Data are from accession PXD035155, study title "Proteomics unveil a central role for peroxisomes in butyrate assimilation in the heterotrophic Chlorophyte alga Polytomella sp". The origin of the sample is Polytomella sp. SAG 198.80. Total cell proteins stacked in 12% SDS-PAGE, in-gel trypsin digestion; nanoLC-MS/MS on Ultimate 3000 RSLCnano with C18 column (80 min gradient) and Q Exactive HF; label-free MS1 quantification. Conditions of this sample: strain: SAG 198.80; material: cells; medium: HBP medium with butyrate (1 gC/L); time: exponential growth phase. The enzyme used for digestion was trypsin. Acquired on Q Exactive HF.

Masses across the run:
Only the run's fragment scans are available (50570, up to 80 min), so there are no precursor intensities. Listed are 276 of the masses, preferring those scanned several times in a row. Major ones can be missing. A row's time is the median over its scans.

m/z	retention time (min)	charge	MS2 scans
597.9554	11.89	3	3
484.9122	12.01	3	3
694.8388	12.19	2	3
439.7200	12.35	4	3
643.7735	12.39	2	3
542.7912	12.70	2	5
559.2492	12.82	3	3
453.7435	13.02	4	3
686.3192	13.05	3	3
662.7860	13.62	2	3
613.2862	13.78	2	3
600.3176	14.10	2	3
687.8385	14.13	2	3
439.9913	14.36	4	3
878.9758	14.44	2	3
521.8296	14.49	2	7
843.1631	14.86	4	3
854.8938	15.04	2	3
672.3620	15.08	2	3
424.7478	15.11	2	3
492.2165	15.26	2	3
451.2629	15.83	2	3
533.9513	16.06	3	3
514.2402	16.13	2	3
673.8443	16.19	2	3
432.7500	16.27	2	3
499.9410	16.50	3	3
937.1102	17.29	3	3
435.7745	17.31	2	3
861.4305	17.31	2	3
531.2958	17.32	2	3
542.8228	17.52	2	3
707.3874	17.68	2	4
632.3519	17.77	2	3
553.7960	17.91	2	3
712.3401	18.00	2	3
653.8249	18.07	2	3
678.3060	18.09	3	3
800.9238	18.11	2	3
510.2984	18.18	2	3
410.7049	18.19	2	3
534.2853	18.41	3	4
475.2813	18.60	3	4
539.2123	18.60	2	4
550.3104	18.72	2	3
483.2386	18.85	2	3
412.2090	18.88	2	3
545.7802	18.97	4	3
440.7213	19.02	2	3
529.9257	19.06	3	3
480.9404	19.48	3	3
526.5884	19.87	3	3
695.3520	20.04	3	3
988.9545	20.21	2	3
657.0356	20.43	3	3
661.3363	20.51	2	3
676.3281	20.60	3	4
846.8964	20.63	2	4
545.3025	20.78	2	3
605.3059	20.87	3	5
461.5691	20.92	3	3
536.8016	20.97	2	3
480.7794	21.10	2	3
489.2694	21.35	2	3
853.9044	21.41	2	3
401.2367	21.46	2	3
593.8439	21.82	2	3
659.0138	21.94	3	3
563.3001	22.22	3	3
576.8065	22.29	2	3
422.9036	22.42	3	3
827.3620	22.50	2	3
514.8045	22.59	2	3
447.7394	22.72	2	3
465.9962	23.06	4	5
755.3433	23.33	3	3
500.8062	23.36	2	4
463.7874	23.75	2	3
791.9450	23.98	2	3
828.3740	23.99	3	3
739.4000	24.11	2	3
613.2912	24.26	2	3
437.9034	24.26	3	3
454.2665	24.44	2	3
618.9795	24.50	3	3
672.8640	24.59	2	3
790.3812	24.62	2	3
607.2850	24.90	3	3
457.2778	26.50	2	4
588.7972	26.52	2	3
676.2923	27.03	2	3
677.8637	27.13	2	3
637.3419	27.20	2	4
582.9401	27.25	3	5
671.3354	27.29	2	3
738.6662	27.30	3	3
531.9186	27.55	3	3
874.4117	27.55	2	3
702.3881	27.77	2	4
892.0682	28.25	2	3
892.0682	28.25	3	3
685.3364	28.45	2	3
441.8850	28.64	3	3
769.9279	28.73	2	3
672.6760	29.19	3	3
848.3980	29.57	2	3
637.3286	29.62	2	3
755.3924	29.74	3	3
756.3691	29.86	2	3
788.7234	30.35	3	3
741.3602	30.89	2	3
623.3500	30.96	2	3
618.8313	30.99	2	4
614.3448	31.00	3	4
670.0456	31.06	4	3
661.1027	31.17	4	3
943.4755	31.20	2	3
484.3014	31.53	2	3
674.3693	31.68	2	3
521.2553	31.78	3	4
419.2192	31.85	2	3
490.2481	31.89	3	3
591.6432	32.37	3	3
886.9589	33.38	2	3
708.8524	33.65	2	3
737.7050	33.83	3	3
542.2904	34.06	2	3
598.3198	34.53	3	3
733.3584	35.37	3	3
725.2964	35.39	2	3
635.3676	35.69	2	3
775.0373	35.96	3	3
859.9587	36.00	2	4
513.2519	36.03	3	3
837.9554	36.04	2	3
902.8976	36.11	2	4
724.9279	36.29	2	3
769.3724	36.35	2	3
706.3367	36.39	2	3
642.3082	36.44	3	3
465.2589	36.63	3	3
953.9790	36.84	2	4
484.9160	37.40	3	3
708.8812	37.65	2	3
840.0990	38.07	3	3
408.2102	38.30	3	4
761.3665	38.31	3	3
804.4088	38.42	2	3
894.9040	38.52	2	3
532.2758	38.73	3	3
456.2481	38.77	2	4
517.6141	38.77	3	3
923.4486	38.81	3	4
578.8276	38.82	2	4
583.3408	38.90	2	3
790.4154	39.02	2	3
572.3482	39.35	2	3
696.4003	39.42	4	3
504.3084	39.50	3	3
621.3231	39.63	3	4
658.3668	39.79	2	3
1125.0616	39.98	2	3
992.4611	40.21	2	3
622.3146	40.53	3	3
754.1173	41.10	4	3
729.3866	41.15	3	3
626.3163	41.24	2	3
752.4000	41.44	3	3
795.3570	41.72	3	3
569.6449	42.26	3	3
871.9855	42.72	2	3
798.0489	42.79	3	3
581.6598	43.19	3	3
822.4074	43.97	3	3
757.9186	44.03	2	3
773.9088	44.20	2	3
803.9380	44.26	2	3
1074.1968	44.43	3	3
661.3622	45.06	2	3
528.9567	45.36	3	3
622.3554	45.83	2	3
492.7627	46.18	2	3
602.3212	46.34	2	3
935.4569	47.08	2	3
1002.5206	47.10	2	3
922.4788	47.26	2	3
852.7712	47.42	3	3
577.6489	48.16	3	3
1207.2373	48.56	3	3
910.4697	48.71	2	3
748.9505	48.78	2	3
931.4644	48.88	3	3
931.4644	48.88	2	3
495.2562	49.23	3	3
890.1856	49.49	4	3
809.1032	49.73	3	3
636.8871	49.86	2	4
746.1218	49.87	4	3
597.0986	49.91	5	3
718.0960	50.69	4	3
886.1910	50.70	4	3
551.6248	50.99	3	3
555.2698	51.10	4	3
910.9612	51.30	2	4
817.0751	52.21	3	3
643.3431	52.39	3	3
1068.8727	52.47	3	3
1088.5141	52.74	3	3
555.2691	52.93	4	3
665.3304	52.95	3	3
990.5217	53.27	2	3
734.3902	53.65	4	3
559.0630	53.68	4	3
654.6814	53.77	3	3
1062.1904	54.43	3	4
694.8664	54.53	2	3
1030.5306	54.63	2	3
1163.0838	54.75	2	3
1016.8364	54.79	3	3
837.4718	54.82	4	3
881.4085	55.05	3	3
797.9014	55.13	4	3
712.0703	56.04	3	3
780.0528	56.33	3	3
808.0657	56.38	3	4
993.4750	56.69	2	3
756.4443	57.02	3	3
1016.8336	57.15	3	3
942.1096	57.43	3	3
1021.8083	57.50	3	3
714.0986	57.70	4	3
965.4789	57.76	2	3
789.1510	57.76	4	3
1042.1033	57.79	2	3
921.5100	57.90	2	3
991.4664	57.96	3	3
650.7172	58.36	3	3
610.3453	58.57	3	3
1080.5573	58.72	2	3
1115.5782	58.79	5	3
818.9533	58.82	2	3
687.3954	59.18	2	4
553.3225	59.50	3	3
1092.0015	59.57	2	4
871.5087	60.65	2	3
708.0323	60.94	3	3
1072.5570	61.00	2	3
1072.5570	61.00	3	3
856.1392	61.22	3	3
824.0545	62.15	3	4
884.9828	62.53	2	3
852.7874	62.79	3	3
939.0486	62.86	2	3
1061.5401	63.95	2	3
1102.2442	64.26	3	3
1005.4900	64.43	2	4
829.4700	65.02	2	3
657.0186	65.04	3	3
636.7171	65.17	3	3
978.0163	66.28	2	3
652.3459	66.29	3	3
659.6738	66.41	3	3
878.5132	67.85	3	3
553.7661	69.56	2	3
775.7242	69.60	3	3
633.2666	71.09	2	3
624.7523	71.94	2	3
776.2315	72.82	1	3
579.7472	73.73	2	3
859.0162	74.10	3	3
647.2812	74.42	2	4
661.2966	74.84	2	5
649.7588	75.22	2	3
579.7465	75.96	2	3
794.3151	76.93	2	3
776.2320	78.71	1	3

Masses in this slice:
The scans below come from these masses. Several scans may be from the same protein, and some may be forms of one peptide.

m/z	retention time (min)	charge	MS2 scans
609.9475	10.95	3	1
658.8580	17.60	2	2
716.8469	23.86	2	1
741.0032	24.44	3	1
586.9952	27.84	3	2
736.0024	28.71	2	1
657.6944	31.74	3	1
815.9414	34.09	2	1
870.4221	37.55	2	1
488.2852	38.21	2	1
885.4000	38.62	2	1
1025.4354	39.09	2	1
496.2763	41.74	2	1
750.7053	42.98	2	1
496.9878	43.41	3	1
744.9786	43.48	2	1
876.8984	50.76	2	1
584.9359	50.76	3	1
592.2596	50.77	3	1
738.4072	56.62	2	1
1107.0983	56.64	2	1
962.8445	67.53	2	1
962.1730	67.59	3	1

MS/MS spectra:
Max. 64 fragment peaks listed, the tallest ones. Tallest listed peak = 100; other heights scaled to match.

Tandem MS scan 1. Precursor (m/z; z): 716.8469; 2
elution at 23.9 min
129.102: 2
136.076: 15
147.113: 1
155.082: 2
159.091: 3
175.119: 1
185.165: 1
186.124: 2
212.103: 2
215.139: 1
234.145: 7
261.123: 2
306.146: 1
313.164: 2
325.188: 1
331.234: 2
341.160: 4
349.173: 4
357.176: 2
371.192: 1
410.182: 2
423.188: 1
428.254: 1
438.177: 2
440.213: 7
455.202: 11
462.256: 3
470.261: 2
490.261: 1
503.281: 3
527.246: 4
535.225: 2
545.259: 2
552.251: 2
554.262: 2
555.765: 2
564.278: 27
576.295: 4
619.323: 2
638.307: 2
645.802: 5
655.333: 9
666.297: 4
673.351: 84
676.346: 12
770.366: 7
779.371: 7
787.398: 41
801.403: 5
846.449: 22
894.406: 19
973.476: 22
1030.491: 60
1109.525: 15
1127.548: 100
Labelled peaks: 147.113 [y1], 234.145 [y2], 349.173 [y3], 462.256 [y4], 576.295 [y5], 673.351 [y6], 787.398 [y7], 973.476 [y8], 1030.491 [y9], 1127.548 [y10], 564.278 [y10^2], 645.802 [y11^2], 306.146 [b3], 129.102 [y1-H2O], 655.333 [y6-H2O], 770.366 [y7-NH3], 1109.525 [y10-H2O], 555.765 [y10-NH3^2], 155.082 [internal PG], 212.103 [internal NP], 261.123 [internal YP], 325.188 [internal PNL], 341.160 [internal PGW], 440.213 [internal PNLD], 455.202 [internal PGWN], 527.246 [internal PNLDS], 666.297 [internal PGWNPN], 136.076 [immonium Y], 159.091 [immonium W]
Sequence: AAYPGWNPNLDSK (0.99)
From: Peptidase M20 dimerisation domain-containing protein (PPAR00522_LOCUS15476, A0A7S0VFN2, Polytomella parva)

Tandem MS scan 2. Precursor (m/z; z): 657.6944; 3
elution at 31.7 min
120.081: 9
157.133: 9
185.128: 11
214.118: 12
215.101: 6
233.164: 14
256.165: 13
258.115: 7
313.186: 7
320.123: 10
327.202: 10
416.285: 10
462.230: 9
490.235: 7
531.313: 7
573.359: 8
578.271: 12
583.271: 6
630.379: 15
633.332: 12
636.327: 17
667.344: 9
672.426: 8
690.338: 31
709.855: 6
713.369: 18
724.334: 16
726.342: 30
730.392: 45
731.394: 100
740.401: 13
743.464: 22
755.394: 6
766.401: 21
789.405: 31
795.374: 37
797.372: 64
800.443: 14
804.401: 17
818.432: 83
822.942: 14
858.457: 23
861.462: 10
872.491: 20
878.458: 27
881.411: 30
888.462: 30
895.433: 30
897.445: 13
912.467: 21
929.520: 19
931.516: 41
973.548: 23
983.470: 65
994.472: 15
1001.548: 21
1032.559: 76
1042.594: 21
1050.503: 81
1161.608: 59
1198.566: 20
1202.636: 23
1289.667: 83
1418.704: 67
Labelled peaks: 731.394 [y6], 818.432 [y7], 931.516 [y8], 1032.559 [y9], 1161.608 [y10], 1289.667 [y11], 1418.704 [y12], 709.855 [y12^2], 766.401 [y13^2], 822.942 [y14^2], 858.457 [y15^2], 185.128 [b2], 256.165 [b3], 327.202 [b4], 636.327 [y11-H2O^2], 157.133 [a2], 214.118 [internal AAA]
Sequence: LAAALLEQETLSGEEIRK (0.99)
From: AAA+ ATPase domain-containing protein (PPAR00522_LOCUS11629, A0A7S0V2B2, Polytomella parva)

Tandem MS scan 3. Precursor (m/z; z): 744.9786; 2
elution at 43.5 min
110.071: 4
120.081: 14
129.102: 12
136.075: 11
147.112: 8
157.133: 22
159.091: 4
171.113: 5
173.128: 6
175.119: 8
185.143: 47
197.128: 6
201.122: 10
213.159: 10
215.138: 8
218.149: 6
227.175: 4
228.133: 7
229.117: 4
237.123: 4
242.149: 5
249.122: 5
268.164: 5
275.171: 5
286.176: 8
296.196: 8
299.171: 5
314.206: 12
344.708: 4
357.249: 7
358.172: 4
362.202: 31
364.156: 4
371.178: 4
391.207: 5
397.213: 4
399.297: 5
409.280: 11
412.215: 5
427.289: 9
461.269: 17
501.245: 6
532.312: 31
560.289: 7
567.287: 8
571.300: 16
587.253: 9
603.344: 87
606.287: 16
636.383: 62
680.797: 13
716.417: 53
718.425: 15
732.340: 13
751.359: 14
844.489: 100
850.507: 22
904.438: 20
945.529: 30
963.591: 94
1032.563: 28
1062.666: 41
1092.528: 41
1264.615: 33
Labelled peaks: 147.112 [y1], 636.383 [y6], 850.507 [y8], 963.591 [y9], 1062.666 [y10], 213.159 [b2], 314.206 [b3], 427.289 [b4], 129.102 [y1-H2O], 296.196 [b3-H2O], 409.280 [b4-H2O], 399.297 [a4], 391.207 [internal PHGV], 110.071 [immonium H]
Sequence: VLTLVLTLPHGVVK (0.99)
From: Peptidase M20 dimerisation domain-containing protein (PPAR00522_LOCUS15476, A0A7S0VFN2, Polytomella parva)

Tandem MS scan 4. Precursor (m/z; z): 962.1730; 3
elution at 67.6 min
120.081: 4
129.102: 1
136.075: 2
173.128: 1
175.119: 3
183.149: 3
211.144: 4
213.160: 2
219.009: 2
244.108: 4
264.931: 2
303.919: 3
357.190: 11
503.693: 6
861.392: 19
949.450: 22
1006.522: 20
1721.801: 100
Labelled peaks: 175.119 [y1], 949.450 [y8], 1721.801 [y14], 861.392 [y14^2], 244.108 [b2], 357.190 [b3], 183.149 [internal LP-CO], 211.144 [internal LP], 213.160 [internal LV], 120.081 [immonium F], 136.075 [immonium Y]
Sequence: GWLVLLPILSAPFVYEHC(+57.02)IADDVTR (0.60)
From: Uncharacterized protein (PPAR00522_LOCUS15330, A0A7S0YPK2, Polytomella parva), if the peptide is right

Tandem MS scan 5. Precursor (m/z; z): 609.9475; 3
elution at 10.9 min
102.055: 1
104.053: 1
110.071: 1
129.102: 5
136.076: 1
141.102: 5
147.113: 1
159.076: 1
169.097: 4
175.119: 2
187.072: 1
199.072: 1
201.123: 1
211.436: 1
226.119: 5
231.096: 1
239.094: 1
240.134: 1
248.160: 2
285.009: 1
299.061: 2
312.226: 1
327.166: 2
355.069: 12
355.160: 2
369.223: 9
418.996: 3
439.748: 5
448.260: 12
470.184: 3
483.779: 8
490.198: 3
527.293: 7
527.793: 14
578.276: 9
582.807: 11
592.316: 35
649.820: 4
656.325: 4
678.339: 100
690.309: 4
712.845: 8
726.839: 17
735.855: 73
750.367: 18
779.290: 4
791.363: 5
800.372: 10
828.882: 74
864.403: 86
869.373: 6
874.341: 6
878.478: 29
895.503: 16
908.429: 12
Labelled peaks: 147.113 [y1], 248.160 [y2], 578.276 [y5], 750.367 [y7], 908.429 [y9], 490.198 [b4], 690.309 [b6], 791.363 [b7], 129.102 [y1-H2O], 102.055 [immonium E], 104.053 [immonium M]
Sequence: MDDKTVTESAATSNETK (0.90)
From: Endoplasmic reticulum transmembrane protein (PPAR00522_LOCUS20435, A0A7S0YPA9, Polytomella parva)

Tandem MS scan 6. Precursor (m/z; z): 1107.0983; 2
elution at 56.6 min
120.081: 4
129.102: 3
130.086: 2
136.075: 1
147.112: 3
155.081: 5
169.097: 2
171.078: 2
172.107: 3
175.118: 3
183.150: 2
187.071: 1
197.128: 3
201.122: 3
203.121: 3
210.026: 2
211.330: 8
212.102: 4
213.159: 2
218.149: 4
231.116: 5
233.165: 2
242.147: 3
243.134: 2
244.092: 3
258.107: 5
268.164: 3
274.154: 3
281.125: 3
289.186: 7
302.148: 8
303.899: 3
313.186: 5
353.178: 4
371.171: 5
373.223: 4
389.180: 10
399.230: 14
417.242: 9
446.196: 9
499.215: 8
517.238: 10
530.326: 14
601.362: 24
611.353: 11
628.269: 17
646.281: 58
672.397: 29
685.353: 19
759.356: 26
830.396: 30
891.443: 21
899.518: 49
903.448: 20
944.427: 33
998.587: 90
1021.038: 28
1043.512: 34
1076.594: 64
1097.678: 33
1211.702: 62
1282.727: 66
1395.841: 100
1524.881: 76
Labelled peaks: 147.112 [y1], 218.149 [y2], 289.186 [y3], 417.242 [y4], 530.326 [y5], 601.362 [y6], 672.397 [y7], 899.518 [y9], 998.587 [y10], 1097.678 [y11], 1211.702 [y12], 1282.727 [y13], 1395.841 [y14], 1524.881 [y15], 1021.038 [y21^2], 129.102 [y1-H2O], 130.086 [y1-NH3], 201.122 [y2-NH3], 399.230 [y4-H2O], 155.081 [b2-H2O], 242.147 [a3], 243.134 [internal EL], 258.107 [internal GAE], 302.148 [internal PGF], 313.186 [internal NVV], 389.180 [internal PGFS], 517.238 [internal PGFSGA], 120.081 [immonium F]
Sequence: ATPGFSGAELANVVNLAALQAAK (0.99)
From: AAA+ ATPase domain-containing protein (PPAR00522_LOCUS11629, A0A7S0V2B2, Polytomella parva)

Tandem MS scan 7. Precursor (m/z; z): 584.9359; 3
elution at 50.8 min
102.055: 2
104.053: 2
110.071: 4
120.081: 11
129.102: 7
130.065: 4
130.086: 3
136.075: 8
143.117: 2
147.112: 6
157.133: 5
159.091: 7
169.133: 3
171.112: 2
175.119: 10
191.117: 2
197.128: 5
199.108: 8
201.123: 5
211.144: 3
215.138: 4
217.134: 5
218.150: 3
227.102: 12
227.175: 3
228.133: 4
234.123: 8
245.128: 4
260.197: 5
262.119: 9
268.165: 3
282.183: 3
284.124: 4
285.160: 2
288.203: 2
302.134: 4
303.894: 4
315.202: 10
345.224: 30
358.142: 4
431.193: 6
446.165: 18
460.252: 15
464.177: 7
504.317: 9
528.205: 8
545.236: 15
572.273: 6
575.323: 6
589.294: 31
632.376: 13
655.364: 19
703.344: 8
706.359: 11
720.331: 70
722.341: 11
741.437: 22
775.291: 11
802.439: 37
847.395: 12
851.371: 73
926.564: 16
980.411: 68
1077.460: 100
Labelled peaks: 175.119 [y1], 288.203 [y2], 345.224 [y3], 460.252 [y4], 589.294 [y5], 720.331 [y6], 851.371 [y7], 980.411 [y8], 1077.460 [y9], 262.119 [b2], 464.177 [b4], 572.273 [y5-NH3], 446.165 [b4-H2O], 545.236 [b5-H2O], 234.123 [a2], 143.117 [internal GI-CO], 171.112 [internal GI], 199.108 [internal PE-CO], 211.144 [internal IP], 227.102 [internal PE], 284.124 [internal DSV-H2O], 302.134 [internal DSV], 358.142 [internal PEM], 102.055 [immonium E], 104.053 [immonium M], 120.081 [immonium F]
Sequence: NFDSVIPEMMEDGIR (0.99)
From: Carboxypeptidase (PPAR00522_LOCUS15731, A0A6U0XED1, Polytomella parva)

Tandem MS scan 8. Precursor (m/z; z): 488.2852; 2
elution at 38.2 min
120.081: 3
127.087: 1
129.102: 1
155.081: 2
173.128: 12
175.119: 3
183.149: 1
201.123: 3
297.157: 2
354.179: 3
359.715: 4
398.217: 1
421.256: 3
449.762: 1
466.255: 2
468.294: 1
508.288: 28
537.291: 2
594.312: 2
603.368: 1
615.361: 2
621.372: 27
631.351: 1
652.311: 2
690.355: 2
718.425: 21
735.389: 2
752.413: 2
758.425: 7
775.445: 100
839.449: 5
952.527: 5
Labelled peaks: 175.119 [y1], 421.256 [y3], 508.288 [y4], 621.372 [y5], 718.425 [y6], 359.715 [y6^2], 775.445 [y7], 201.123 [b2], 603.368 [y5-H2O], 758.425 [y7-NH3], 173.128 [a2], 127.087 [internal GP-CO], 155.081 [internal GP], 120.081 [immonium F]
Sequence: SLGPLSFVR (0.99)
From: Carboxypeptidase (PPAR00522_LOCUS15731, A0A6U0XED1, Polytomella parva)

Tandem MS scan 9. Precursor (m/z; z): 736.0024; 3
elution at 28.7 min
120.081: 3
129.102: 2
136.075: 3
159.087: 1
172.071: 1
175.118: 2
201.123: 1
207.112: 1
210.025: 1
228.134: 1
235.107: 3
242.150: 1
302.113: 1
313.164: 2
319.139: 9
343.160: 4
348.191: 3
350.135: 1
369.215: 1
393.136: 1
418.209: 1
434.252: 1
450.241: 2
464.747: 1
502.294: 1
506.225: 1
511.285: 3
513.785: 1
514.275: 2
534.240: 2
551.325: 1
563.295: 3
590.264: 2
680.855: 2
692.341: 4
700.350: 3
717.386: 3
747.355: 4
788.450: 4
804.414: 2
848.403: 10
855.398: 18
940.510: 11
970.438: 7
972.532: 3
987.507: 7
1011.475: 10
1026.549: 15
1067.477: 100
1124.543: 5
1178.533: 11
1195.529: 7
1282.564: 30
Labelled peaks: 175.118 [y1], 434.252 [y3], 563.295 [y4], 692.341 [y5], 855.398 [y6], 970.438 [y7], 1067.477 [y8], 534.240 [y8^2], 1195.529 [y9], 1282.564 [y10], 172.071 [b2], 319.139 [b3], 418.209 [b4], 302.113 [b3-NH3], 228.134 [internal LN], 343.160 [internal LND], 393.136 [internal NDY], 506.225 [internal LNDY], 120.081 [immonium F], 136.075 [immonium Y]
Sequence: NGFVLNDYSQPDYEEMKR picked at isotope +1 (0.95)
From: Uncharacterized protein (PPAR00522_LOCUS15330, A0A7S0YPK2, Polytomella parva)

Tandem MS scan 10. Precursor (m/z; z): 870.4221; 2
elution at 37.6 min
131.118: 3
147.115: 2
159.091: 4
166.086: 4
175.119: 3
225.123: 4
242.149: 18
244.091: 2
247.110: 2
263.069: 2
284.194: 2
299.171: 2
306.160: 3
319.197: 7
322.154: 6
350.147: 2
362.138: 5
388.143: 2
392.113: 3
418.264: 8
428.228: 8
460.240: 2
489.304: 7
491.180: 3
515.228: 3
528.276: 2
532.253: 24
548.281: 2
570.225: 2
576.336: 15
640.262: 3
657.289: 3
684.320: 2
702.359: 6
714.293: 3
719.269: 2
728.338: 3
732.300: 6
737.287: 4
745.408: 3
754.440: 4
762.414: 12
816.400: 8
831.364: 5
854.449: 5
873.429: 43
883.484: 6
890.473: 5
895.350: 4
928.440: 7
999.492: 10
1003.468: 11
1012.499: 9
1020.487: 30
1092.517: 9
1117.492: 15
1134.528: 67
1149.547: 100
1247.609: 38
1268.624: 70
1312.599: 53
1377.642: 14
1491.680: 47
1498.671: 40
Labelled peaks: 147.115 [y1], 319.197 [y3], 418.264 [y4], 489.304 [y5], 576.336 [y6], 762.414 [y7], 890.473 [y8], 1092.517 [y10], 1149.547 [y11], 1312.599 [y12], 1498.671 [y13], 242.149 [b2], 428.228 [b3], 873.429 [y8-NH3], 225.123 [b2-NH3], 244.091 [internal DQ], 322.154 [internal WY-CO], 350.147 [internal WY], 388.143 [internal GSDQ], 159.091 [immonium W]
Sequence: LQWYGSDQWSAVTAK (0.99)
From: Carboxypeptidase (PPAR00522_LOCUS15731, A0A6U0XED1, Polytomella parva)

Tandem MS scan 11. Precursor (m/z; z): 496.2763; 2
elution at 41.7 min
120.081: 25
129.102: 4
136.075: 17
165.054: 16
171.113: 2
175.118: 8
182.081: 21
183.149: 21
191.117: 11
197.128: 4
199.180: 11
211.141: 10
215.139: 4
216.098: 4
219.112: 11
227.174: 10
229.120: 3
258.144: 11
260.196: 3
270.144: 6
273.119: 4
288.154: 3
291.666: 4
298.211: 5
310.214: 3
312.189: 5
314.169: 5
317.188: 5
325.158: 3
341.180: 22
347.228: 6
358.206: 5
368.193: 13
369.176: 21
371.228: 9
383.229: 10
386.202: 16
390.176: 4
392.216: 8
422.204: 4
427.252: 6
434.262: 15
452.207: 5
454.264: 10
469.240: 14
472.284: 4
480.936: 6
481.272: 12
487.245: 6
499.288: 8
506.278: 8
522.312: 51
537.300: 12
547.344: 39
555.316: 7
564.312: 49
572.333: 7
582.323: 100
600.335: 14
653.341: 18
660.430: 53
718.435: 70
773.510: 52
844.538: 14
Labelled peaks: 182.081 [y1], 392.216 [y3], 216.098 [b2], 273.119 [b3], 386.202 [b4], 499.288 [b5], 600.335 [b6], 368.193 [b4-H2O], 369.176 [b4-NH3], 481.272 [b5-H2O], 582.323 [b6-H2O], 358.206 [a4], 258.144 [internal SGL], 312.189 [internal LTP], 371.228 [internal SGLL], 136.075 [immonium Y]
Sequence: QSGLLTPIY (0.99)
From: Uncharacterized protein (PPAR00522_LOCUS15330, A0A7S0YPK2, Polytomella parva)

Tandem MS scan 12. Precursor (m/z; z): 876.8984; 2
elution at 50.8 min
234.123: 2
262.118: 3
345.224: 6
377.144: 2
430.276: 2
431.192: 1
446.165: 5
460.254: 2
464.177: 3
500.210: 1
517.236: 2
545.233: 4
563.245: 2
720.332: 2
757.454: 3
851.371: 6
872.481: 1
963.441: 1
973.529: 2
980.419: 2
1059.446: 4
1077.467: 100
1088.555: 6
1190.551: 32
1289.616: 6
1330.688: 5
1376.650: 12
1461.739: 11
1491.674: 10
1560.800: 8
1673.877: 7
Same neutral mass as scan 7, in a different charge state and at about the same time. Recurring here: scan 7's b2, b4, y3, y4, y6, y7, y8 and y9.
Labelled peaks: 345.224 [y3], 460.254 [y4], 720.332 [y6], 851.371 [y7], 980.419 [y8], 1077.467 [y9], 1190.551 [y10], 1289.616 [y11], 1376.650 [y12], 1491.674 [y13], 262.118 [b2], 377.144 [b3], 464.177 [b4], 563.245 [b5], 1059.446 [y9-H2O], 446.165 [b4-H2O], 545.233 [b5-H2O], 234.123 [a2]
Sequence: NFDSVIPEMMEDGIR (0.99)
From: Carboxypeptidase (PPAR00522_LOCUS15731, A0A6U0XED1, Polytomella parva)
Likely co-fragmented peptide: TAQSGLGTAAVIVMNKDTDVIDAIAR [z=3] - 430.276 [y4], 757.454 [y7], 872.481 [y8], 973.529 [y9], 1088.555 [y10], 1330.688 [y12], 1461.739 [y13], 1560.800 [y14], 1673.877 [y15]

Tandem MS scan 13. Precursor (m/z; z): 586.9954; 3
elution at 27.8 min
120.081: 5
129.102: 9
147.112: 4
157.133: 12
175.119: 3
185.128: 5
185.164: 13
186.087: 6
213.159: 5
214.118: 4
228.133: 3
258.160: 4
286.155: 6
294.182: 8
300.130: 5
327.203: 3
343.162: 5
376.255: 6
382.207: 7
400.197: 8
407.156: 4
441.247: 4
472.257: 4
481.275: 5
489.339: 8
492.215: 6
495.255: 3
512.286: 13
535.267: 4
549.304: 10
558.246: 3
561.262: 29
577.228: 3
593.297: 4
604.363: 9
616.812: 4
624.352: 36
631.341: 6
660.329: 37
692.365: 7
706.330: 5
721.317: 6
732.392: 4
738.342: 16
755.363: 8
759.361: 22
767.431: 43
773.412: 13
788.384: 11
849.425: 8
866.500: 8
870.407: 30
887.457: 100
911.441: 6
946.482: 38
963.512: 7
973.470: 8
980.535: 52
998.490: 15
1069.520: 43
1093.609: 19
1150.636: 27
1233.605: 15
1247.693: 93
Labelled peaks: 147.112 [y1], 376.255 [y3], 489.339 [y4], 604.363 [y5], 767.431 [y6], 866.500 [y7], 980.535 [y8], 1093.609 [y9], 1150.636 [y10], 1247.693 [y11], 624.352 [y11^2], 213.159 [b2], 327.203 [b3], 512.286 [b5], 129.102 [y1-H2O], 963.512 [y8-NH3], 495.255 [b5-NH3], 185.164 [a2], 300.130 [internal NAN], 382.207 [internal NPGI], 481.275 [internal PGINV]
Sequence: VLNANPGINVYDITKK (0.99)
From: Carboxypeptidase (PPAR00522_LOCUS15731, A0A6U0XED1, Polytomella parva)
Likely co-fragmented peptide: VWNLVGEEAR [z=2] - 175.119 [y1], 286.155 [b2], 400.197 [b3], 561.262 [y5], 660.329 [y6], 773.412 [y7], 887.457 [y8], 998.490 [b9]

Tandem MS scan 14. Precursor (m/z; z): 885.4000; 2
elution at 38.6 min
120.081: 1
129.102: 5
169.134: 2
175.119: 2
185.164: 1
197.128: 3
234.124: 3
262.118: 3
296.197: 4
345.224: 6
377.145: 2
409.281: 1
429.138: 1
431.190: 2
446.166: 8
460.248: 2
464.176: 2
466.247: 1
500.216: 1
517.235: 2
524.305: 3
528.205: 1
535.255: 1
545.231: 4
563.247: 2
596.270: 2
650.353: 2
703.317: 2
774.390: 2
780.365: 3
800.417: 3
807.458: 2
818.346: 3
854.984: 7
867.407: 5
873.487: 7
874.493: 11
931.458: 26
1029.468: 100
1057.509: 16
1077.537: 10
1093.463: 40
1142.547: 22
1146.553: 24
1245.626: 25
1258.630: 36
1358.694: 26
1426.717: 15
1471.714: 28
Labelled peaks: 175.119 [y1], 345.224 [y3], 460.248 [y4], 1093.463 [y9], 262.118 [b2], 377.145 [b3], 464.176 [b4], 563.247 [b5], 1029.468 [y9-CH4SO], 1142.547 [y10-CH4SO], 446.166 [b4-H2O], 545.231 [b5-H2O], 234.124 [a2], 120.081 [immonium F]
Sequence: NFDSVIPEMM(+15.99)EDGIR picked at isotope +1 (0.55); else NFDSVIPEM(+15.99)MEDGIR picked at isotope +1 (0.45)
The fragments leave the site open.
From: Carboxypeptidase (PPAR00522_LOCUS15731, A0A6U0XED1, Polytomella parva)

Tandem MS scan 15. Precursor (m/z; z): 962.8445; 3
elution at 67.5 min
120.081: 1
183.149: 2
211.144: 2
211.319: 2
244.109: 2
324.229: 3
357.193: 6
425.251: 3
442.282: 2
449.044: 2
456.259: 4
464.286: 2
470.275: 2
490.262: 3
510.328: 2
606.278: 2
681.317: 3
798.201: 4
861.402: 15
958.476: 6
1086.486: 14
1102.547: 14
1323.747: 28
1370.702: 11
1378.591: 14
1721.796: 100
Labelled peaks: 490.262 [y4], 1086.486 [y9], 1378.591 [y11], 1721.796 [y14], 861.402 [y14^2], 244.109 [b2], 357.193 [b3], 456.259 [b4], 183.149 [internal LP-CO], 211.144 [internal LP], 324.229 [internal LLP], 120.081 [immonium F]
Sequence: GWLVLLPILSAPFVYEHC(+57.02)IADDVTR picked at isotope +2 (0.90)
From: Uncharacterized protein (PPAR00522_LOCUS15330, A0A7S0YPK2, Polytomella parva)

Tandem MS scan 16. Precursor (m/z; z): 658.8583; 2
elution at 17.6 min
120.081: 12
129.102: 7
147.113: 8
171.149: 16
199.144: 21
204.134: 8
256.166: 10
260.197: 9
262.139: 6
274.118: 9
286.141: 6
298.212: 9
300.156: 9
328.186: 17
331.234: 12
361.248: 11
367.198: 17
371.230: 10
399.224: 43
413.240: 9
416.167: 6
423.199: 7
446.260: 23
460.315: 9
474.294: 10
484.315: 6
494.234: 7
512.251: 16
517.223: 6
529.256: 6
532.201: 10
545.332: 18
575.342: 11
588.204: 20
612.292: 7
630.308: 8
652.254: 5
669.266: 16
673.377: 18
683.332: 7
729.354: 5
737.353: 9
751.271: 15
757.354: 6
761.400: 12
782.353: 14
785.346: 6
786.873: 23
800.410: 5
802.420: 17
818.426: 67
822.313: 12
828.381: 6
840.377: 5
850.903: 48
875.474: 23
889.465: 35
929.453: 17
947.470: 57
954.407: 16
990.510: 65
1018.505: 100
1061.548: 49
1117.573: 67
Labelled peaks: 147.113 [y1], 262.139 [y2], 474.294 [y4], 545.332 [y5], 802.420 [y7], 889.465 [y8], 990.510 [y9], 1061.548 [y10], 256.166 [b3], 129.102 [y1-H2O], 328.186 [internal LVD], 399.224 [internal ALVD]
Sequence: AALATSEQALVDK (0.99)
From: Uncharacterized protein (PPAR00522_LOCUS5645, A0A7S0UY56, Polytomella parva)
Likely co-fragmented peptide: VVVAEGGEDVTIK [z=2] - 199.144 [b2], 260.197 [y2], 298.212 [b3], 361.248 [y3], 460.315 [y4], 575.342 [y5], 761.400 [y7], 818.426 [y8], 947.470 [y9], 1018.505 [y10], 1117.573 [y11]

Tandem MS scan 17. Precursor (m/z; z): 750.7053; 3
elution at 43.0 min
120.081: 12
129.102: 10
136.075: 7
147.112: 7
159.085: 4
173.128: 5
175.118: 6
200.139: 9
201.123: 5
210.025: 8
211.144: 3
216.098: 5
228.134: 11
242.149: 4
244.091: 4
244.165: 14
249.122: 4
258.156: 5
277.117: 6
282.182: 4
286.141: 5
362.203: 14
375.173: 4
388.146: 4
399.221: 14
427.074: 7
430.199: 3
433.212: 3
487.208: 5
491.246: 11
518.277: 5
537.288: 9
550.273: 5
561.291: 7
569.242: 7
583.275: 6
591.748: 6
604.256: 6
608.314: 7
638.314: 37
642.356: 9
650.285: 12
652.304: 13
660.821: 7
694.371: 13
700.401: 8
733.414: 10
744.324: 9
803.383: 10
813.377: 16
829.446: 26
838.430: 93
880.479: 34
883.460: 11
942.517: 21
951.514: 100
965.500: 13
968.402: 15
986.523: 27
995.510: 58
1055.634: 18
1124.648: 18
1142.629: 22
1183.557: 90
Labelled peaks: 147.112 [y1], 362.203 [y3], 491.246 [y4], 638.314 [y5], 838.430 [y7], 951.514 [y8], 228.134 [b2], 813.377 [b8], 129.102 [y1-H2O], 200.139 [a2], 388.146 [internal GSEN], 120.081 [immonium F]
Sequence: NLNSQGAQGSENVISLFESQK (0.90)
From: AAA+ ATPase domain-containing protein (PPAR00522_LOCUS11629, A0A7S0V2B2, Polytomella parva)

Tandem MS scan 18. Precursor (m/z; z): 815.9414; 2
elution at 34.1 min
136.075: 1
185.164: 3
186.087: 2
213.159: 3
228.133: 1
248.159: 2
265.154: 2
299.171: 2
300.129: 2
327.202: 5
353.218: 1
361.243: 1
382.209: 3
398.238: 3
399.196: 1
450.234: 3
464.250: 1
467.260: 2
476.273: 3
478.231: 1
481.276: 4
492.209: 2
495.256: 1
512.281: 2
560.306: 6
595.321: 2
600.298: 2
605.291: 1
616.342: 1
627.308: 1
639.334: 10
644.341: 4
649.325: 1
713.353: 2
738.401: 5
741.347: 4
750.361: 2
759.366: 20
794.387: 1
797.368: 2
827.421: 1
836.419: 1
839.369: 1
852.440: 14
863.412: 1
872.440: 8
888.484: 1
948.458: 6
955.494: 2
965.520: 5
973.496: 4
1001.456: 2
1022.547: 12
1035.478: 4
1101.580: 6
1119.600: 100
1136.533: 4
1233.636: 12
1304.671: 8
Against scan 13, the neutral mass is about 128.10 Da lighter. Recurring here: scan 13's b2, b3 and b5. Moved by the same mass: scan 13's y3 to 248.159 (y2 here), y4 to 361.243 (y3 here), y5 to 476.273 (y4 here), y6 to 639.334 (y5 here), y7 to 738.401 (y6 here).
Labelled peaks: 248.159 [y2], 361.243 [y3], 476.273 [y4], 639.334 [y5], 738.401 [y6], 852.440 [y7], 965.520 [y8], 1022.547 [y9], 1119.600 [y10], 560.306 [y10^2], 1233.636 [y11], 1304.671 [y12], 213.159 [b2], 327.202 [b3], 398.238 [b4], 512.281 [b5], 1101.580 [y10-H2O], 495.256 [b5-NH3], 649.325 [b7-NH3], 185.164 [a2], 186.087 [internal NA], 228.133 [internal LN], 299.171 [internal LNA], 300.129 [internal NAN], 382.209 [internal NPGI], 481.276 [internal PGINV], 492.209 [internal NVYD], 644.341 [internal PGINVY], 136.075 [immonium Y]
Sequence: VLNANPGINVYDITK (0.99)
From: Carboxypeptidase (PPAR00522_LOCUS15731, A0A6U0XED1, Polytomella parva)

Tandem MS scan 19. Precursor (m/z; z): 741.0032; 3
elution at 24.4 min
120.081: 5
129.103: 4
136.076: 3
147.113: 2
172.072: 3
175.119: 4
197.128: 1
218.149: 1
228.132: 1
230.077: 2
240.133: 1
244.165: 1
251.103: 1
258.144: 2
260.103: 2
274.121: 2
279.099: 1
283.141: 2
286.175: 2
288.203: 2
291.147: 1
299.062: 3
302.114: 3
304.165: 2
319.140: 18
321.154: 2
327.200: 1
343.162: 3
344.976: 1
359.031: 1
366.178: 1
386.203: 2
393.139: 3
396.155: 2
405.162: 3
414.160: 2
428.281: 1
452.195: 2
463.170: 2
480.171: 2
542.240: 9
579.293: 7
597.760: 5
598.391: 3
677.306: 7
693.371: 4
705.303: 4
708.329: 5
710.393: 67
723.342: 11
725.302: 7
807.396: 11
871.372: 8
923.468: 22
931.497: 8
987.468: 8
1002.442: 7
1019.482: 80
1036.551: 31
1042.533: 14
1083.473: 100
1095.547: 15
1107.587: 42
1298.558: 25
Labelled peaks: 175.119 [y1], 579.293 [y4], 708.329 [y5], 1083.473 [y8], 542.240 [y8^2], 1298.558 [y10], 172.072 [b2], 319.140 [b3], 807.396 [y6-CH4SO], 1019.482 [y8-CH4SO], 597.760 [y9-NH3^2], 302.114 [b3-NH3], 291.147 [a3], 304.165 [internal GFV], 327.200 [internal VLN], 343.162 [internal LND], 393.139 [internal NDY], 480.171 [internal NDYS], 120.081 [immonium F], 136.076 [immonium Y]
Sequence: NGFVLNDYSQPDYEEM(+15.99)KR (0.90)
From: Uncharacterized protein (PPAR00522_LOCUS15330, A0A7S0YPK2, Polytomella parva)

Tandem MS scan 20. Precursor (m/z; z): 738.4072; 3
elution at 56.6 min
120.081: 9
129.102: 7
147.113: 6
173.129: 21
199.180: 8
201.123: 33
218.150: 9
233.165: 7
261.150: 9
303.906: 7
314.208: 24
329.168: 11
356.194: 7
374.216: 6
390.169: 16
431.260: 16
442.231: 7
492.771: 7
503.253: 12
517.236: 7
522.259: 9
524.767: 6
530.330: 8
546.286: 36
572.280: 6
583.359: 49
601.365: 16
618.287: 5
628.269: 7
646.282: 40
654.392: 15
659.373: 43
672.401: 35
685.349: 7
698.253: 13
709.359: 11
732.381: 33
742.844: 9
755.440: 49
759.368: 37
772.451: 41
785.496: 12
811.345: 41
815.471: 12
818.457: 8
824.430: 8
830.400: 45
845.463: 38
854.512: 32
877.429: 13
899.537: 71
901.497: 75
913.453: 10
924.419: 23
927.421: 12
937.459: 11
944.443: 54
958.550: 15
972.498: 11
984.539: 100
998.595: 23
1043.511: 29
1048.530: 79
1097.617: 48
The same neutral mass as scan 6, at another charge and at about the same time. Recurring here: scan 6's y1, y2, y5, y6, y7, y9 and y10.
Labelled peaks: 147.113 [y1], 218.150 [y2], 530.330 [y5], 601.365 [y6], 672.401 [y7], 785.496 [y8], 899.537 [y9], 998.595 [y10], 618.287 [b7], 129.102 [y1-H2O], 201.123 [y2-NH3], 818.457 [y17-NH3^2], 913.453 [b10-H2O], 120.081 [immonium F]
Sequence: ATPGFSGAELANVVNLAALQAAK (0.90)
From: AAA+ ATPase domain-containing protein (PPAR00522_LOCUS11629, A0A7S0V2B2, Polytomella parva)

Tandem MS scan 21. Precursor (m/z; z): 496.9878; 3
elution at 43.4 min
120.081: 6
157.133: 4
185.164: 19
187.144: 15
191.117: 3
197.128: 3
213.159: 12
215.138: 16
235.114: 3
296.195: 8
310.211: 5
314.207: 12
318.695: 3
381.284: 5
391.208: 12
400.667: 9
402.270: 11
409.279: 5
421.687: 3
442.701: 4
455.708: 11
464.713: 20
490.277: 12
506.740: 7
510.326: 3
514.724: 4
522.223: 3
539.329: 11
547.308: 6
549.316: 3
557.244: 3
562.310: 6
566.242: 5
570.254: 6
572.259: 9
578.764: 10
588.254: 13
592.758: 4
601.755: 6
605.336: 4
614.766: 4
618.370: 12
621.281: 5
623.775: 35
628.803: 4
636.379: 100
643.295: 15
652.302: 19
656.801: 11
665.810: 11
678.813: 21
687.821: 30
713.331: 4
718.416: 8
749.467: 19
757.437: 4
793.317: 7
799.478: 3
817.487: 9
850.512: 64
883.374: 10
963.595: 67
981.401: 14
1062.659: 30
Same neutral mass as scan 3, in a different charge state and at about the same time. Recurring here: that scan's b2, b3, y6, y8, y9 and y10.
Labelled peaks: 402.270 [y4], 539.329 [y5], 636.379 [y6], 318.695 [y6^2], 749.467 [y7], 850.512 [y8], 963.595 [y9], 1062.659 [y10], 213.159 [b2], 314.207 [b3], 296.195 [b3-H2O], 409.279 [b4-H2O], 185.164 [a2], 187.144 [internal LT-CO], 197.128 [internal LT-H2O], 215.138 [internal LT], 391.208 [internal PHGV], 490.277 [internal PHGVV]
Sequence: VLTLVLTLPHGVVK (0.99)
From: Peptidase M20 dimerisation domain-containing protein (PPAR00522_LOCUS15476, A0A7S0VFN2, Polytomella parva)

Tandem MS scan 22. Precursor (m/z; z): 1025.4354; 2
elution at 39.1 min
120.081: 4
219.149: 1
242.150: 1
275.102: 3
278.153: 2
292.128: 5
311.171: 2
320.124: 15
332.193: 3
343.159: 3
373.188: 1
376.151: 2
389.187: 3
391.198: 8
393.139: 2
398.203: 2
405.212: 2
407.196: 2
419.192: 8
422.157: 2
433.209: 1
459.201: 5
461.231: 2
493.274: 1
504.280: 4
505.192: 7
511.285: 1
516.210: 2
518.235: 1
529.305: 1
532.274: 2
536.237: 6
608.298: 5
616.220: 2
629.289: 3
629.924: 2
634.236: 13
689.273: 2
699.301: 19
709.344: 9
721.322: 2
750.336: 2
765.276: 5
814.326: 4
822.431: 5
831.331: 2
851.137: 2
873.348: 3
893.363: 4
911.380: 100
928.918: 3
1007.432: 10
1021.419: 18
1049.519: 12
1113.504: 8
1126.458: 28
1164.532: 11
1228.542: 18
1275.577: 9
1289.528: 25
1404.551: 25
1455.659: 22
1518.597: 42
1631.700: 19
Labelled peaks: 278.153 [y2], 407.196 [y3], 536.237 [y4], 699.301 [y5], 814.326 [y6], 911.380 [y7], 1126.458 [y9], 1289.528 [y10], 1404.551 [y11], 1518.597 [y12], 1631.700 [y13], 320.124 [b3], 419.192 [b4], 532.274 [b5], 389.187 [y3-H2O], 518.235 [y4-H2O], 893.363 [y7-H2O], 1021.419 [y8-H2O], 629.289 [b6-NH3], 292.128 [a3], 391.198 [a4], 504.280 [a5], 343.159 [internal LND], 376.151 [internal PDY], 393.139 [internal NDY], 422.157 [internal YEE], 505.192 [internal PDYE], 634.236 [internal PDYEE], 765.276 [internal PDYEEM], 120.081 [immonium F]
Sequence: N(+0.98)GFVLNDYSQPDYEEMK (0.95)
From: Uncharacterized protein (PPAR00522_LOCUS15330, A0A7S0YPK2, Polytomella parva)

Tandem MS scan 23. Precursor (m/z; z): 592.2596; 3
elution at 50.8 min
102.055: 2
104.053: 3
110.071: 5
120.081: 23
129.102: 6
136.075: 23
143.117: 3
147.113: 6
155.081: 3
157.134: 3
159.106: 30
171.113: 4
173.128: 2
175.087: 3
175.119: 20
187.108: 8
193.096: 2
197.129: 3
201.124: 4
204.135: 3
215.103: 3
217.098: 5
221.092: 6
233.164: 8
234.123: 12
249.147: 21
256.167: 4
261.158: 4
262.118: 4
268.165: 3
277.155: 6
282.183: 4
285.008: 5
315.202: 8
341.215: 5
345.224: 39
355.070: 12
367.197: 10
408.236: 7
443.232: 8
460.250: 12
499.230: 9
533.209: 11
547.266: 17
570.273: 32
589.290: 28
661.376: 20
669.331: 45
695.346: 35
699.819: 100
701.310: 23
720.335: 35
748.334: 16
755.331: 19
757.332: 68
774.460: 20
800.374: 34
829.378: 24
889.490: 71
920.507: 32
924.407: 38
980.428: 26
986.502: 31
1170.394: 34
Against scan 7, the neutral mass is about 21.97 Da heavier. Recurring here: scan 7's b2, y1, y3, y4, y5 and y6.
Labelled peaks: 175.119 [y1], 345.224 [y3], 460.250 [y4], 589.290 [y5], 720.335 [y6], 699.819 [y12^2], 757.332 [y13^2], 262.118 [b2], 924.407 [b8], 748.334 [y13-H2O^2], 234.123 [a2], 102.055 [immonium E], 104.053 [immonium M], 120.081 [immonium F]
Sequence: NFDSVIPEMMEDGIR, carrying a sodium ion in place of a proton (+21.982 Da) at an undetermined site (0.90)
From: Carboxypeptidase (PPAR00522_LOCUS15731, A0A6U0XED1, Polytomella parva)

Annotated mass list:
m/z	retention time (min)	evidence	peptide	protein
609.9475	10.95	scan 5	MDDKTVTESAATSNETK	Endoplasmic reticulum transmembrane protein (A0A7S0YPA9)
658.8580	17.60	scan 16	AALATSEQALVDK	Uncharacterized protein (A0A7S0UY56)
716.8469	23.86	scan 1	AAYPGWNPNLDSK	Peptidase M20 dimerisation domain-containing protein (A0A7S0VFN2)
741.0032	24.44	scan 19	NGFVLNDYSQPDYEEM(+15.99)KR	Uncharacterized protein (A0A7S0YPK2)
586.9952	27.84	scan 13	VLNANPGINVYDITKK	Carboxypeptidase (A0A6U0XED1)
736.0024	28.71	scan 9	NGFVLNDYSQPDYEEMKR picked at isotope +1	Uncharacterized protein (A0A7S0YPK2)
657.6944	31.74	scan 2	LAAALLEQETLSGEEIRK	AAA+ ATPase domain-containing protein (A0A7S0V2B2)
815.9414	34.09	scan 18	VLNANPGINVYDITK	Carboxypeptidase (A0A6U0XED1)
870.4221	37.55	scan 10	LQWYGSDQWSAVTAK	Carboxypeptidase (A0A6U0XED1)
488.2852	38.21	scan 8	SLGPLSFVR	Carboxypeptidase (A0A6U0XED1)
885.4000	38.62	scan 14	NFDSVIPEMM(+15.99)EDGIR picked at isotope +1 (site uncertain)	Carboxypeptidase (A0A6U0XED1)
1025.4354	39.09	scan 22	N(+0.98)GFVLNDYSQPDYEEMK	Uncharacterized protein (A0A7S0YPK2)
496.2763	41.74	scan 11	QSGLLTPIY	Uncharacterized protein (A0A7S0YPK2)
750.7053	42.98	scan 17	NLNSQGAQGSENVISLFESQK	AAA+ ATPase domain-containing protein (A0A7S0V2B2)
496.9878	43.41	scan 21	VLTLVLTLPHGVVK	Peptidase M20 dimerisation domain-containing protein (A0A7S0VFN2)
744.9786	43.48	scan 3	VLTLVLTLPHGVVK	Peptidase M20 dimerisation domain-containing protein (A0A7S0VFN2)
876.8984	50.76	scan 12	NFDSVIPEMMEDGIR	Carboxypeptidase (A0A6U0XED1)
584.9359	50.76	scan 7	NFDSVIPEMMEDGIR	Carboxypeptidase (A0A6U0XED1)
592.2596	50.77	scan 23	NFDSVIPEMMEDGIR with a sodium ion in place of a proton (+21.982 Da); the site is not settled	Carboxypeptidase (A0A6U0XED1)
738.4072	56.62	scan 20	ATPGFSGAELANVVNLAALQAAK	AAA+ ATPase domain-containing protein (A0A7S0V2B2)
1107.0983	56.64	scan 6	ATPGFSGAELANVVNLAALQAAK	AAA+ ATPase domain-containing protein (A0A7S0V2B2)
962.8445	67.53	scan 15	GWLVLLPILSAPFVYEHC(+57.02)IADDVTR picked at isotope +2	Uncharacterized protein (A0A7S0YPK2)
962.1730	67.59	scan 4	GWLVLLPILSAPFVYEHC(+57.02)IADDVTR (uncertain)	Uncharacterized protein (A0A7S0YPK2), if the peptide is right

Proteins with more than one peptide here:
- Scans 1, 3 and 21: 2 peptides of Peptidase M20 dimerisation domain-containing protein (PPAR00522_LOCUS15476, A0A7S0VFN2, Polytomella parva). These scans cover residues 102-115 and 182-194 of its 273 residues.
- Scans 2, 6, 17 and 20: 3 peptides of AAA+ ATPase domain-containing protein (PPAR00522_LOCUS11629, A0A7S0V2B2, Polytomella parva). These scans cover residues 75-95, 462-484 and 673-690 of its 785 residues.
- Scans 7, 8, 10, 12, 13, 14, 18 and 23: 5 peptides of Carboxypeptidase (PPAR00522_LOCUS15731, A0A6U0XED1, Polytomella parva). These scans cover residues 285-300, 349-363, 387-401 and 421-429 of its 534 residues.
- Scans 9, 11, 15, 19 and 22: 4 peptides of Uncharacterized protein (PPAR00522_LOCUS15330, A0A7S0YPK2, Polytomella parva). These scans cover residues 79-103, 124-141 and 143-151 of its 151 residues. Scan 4 may belong here too.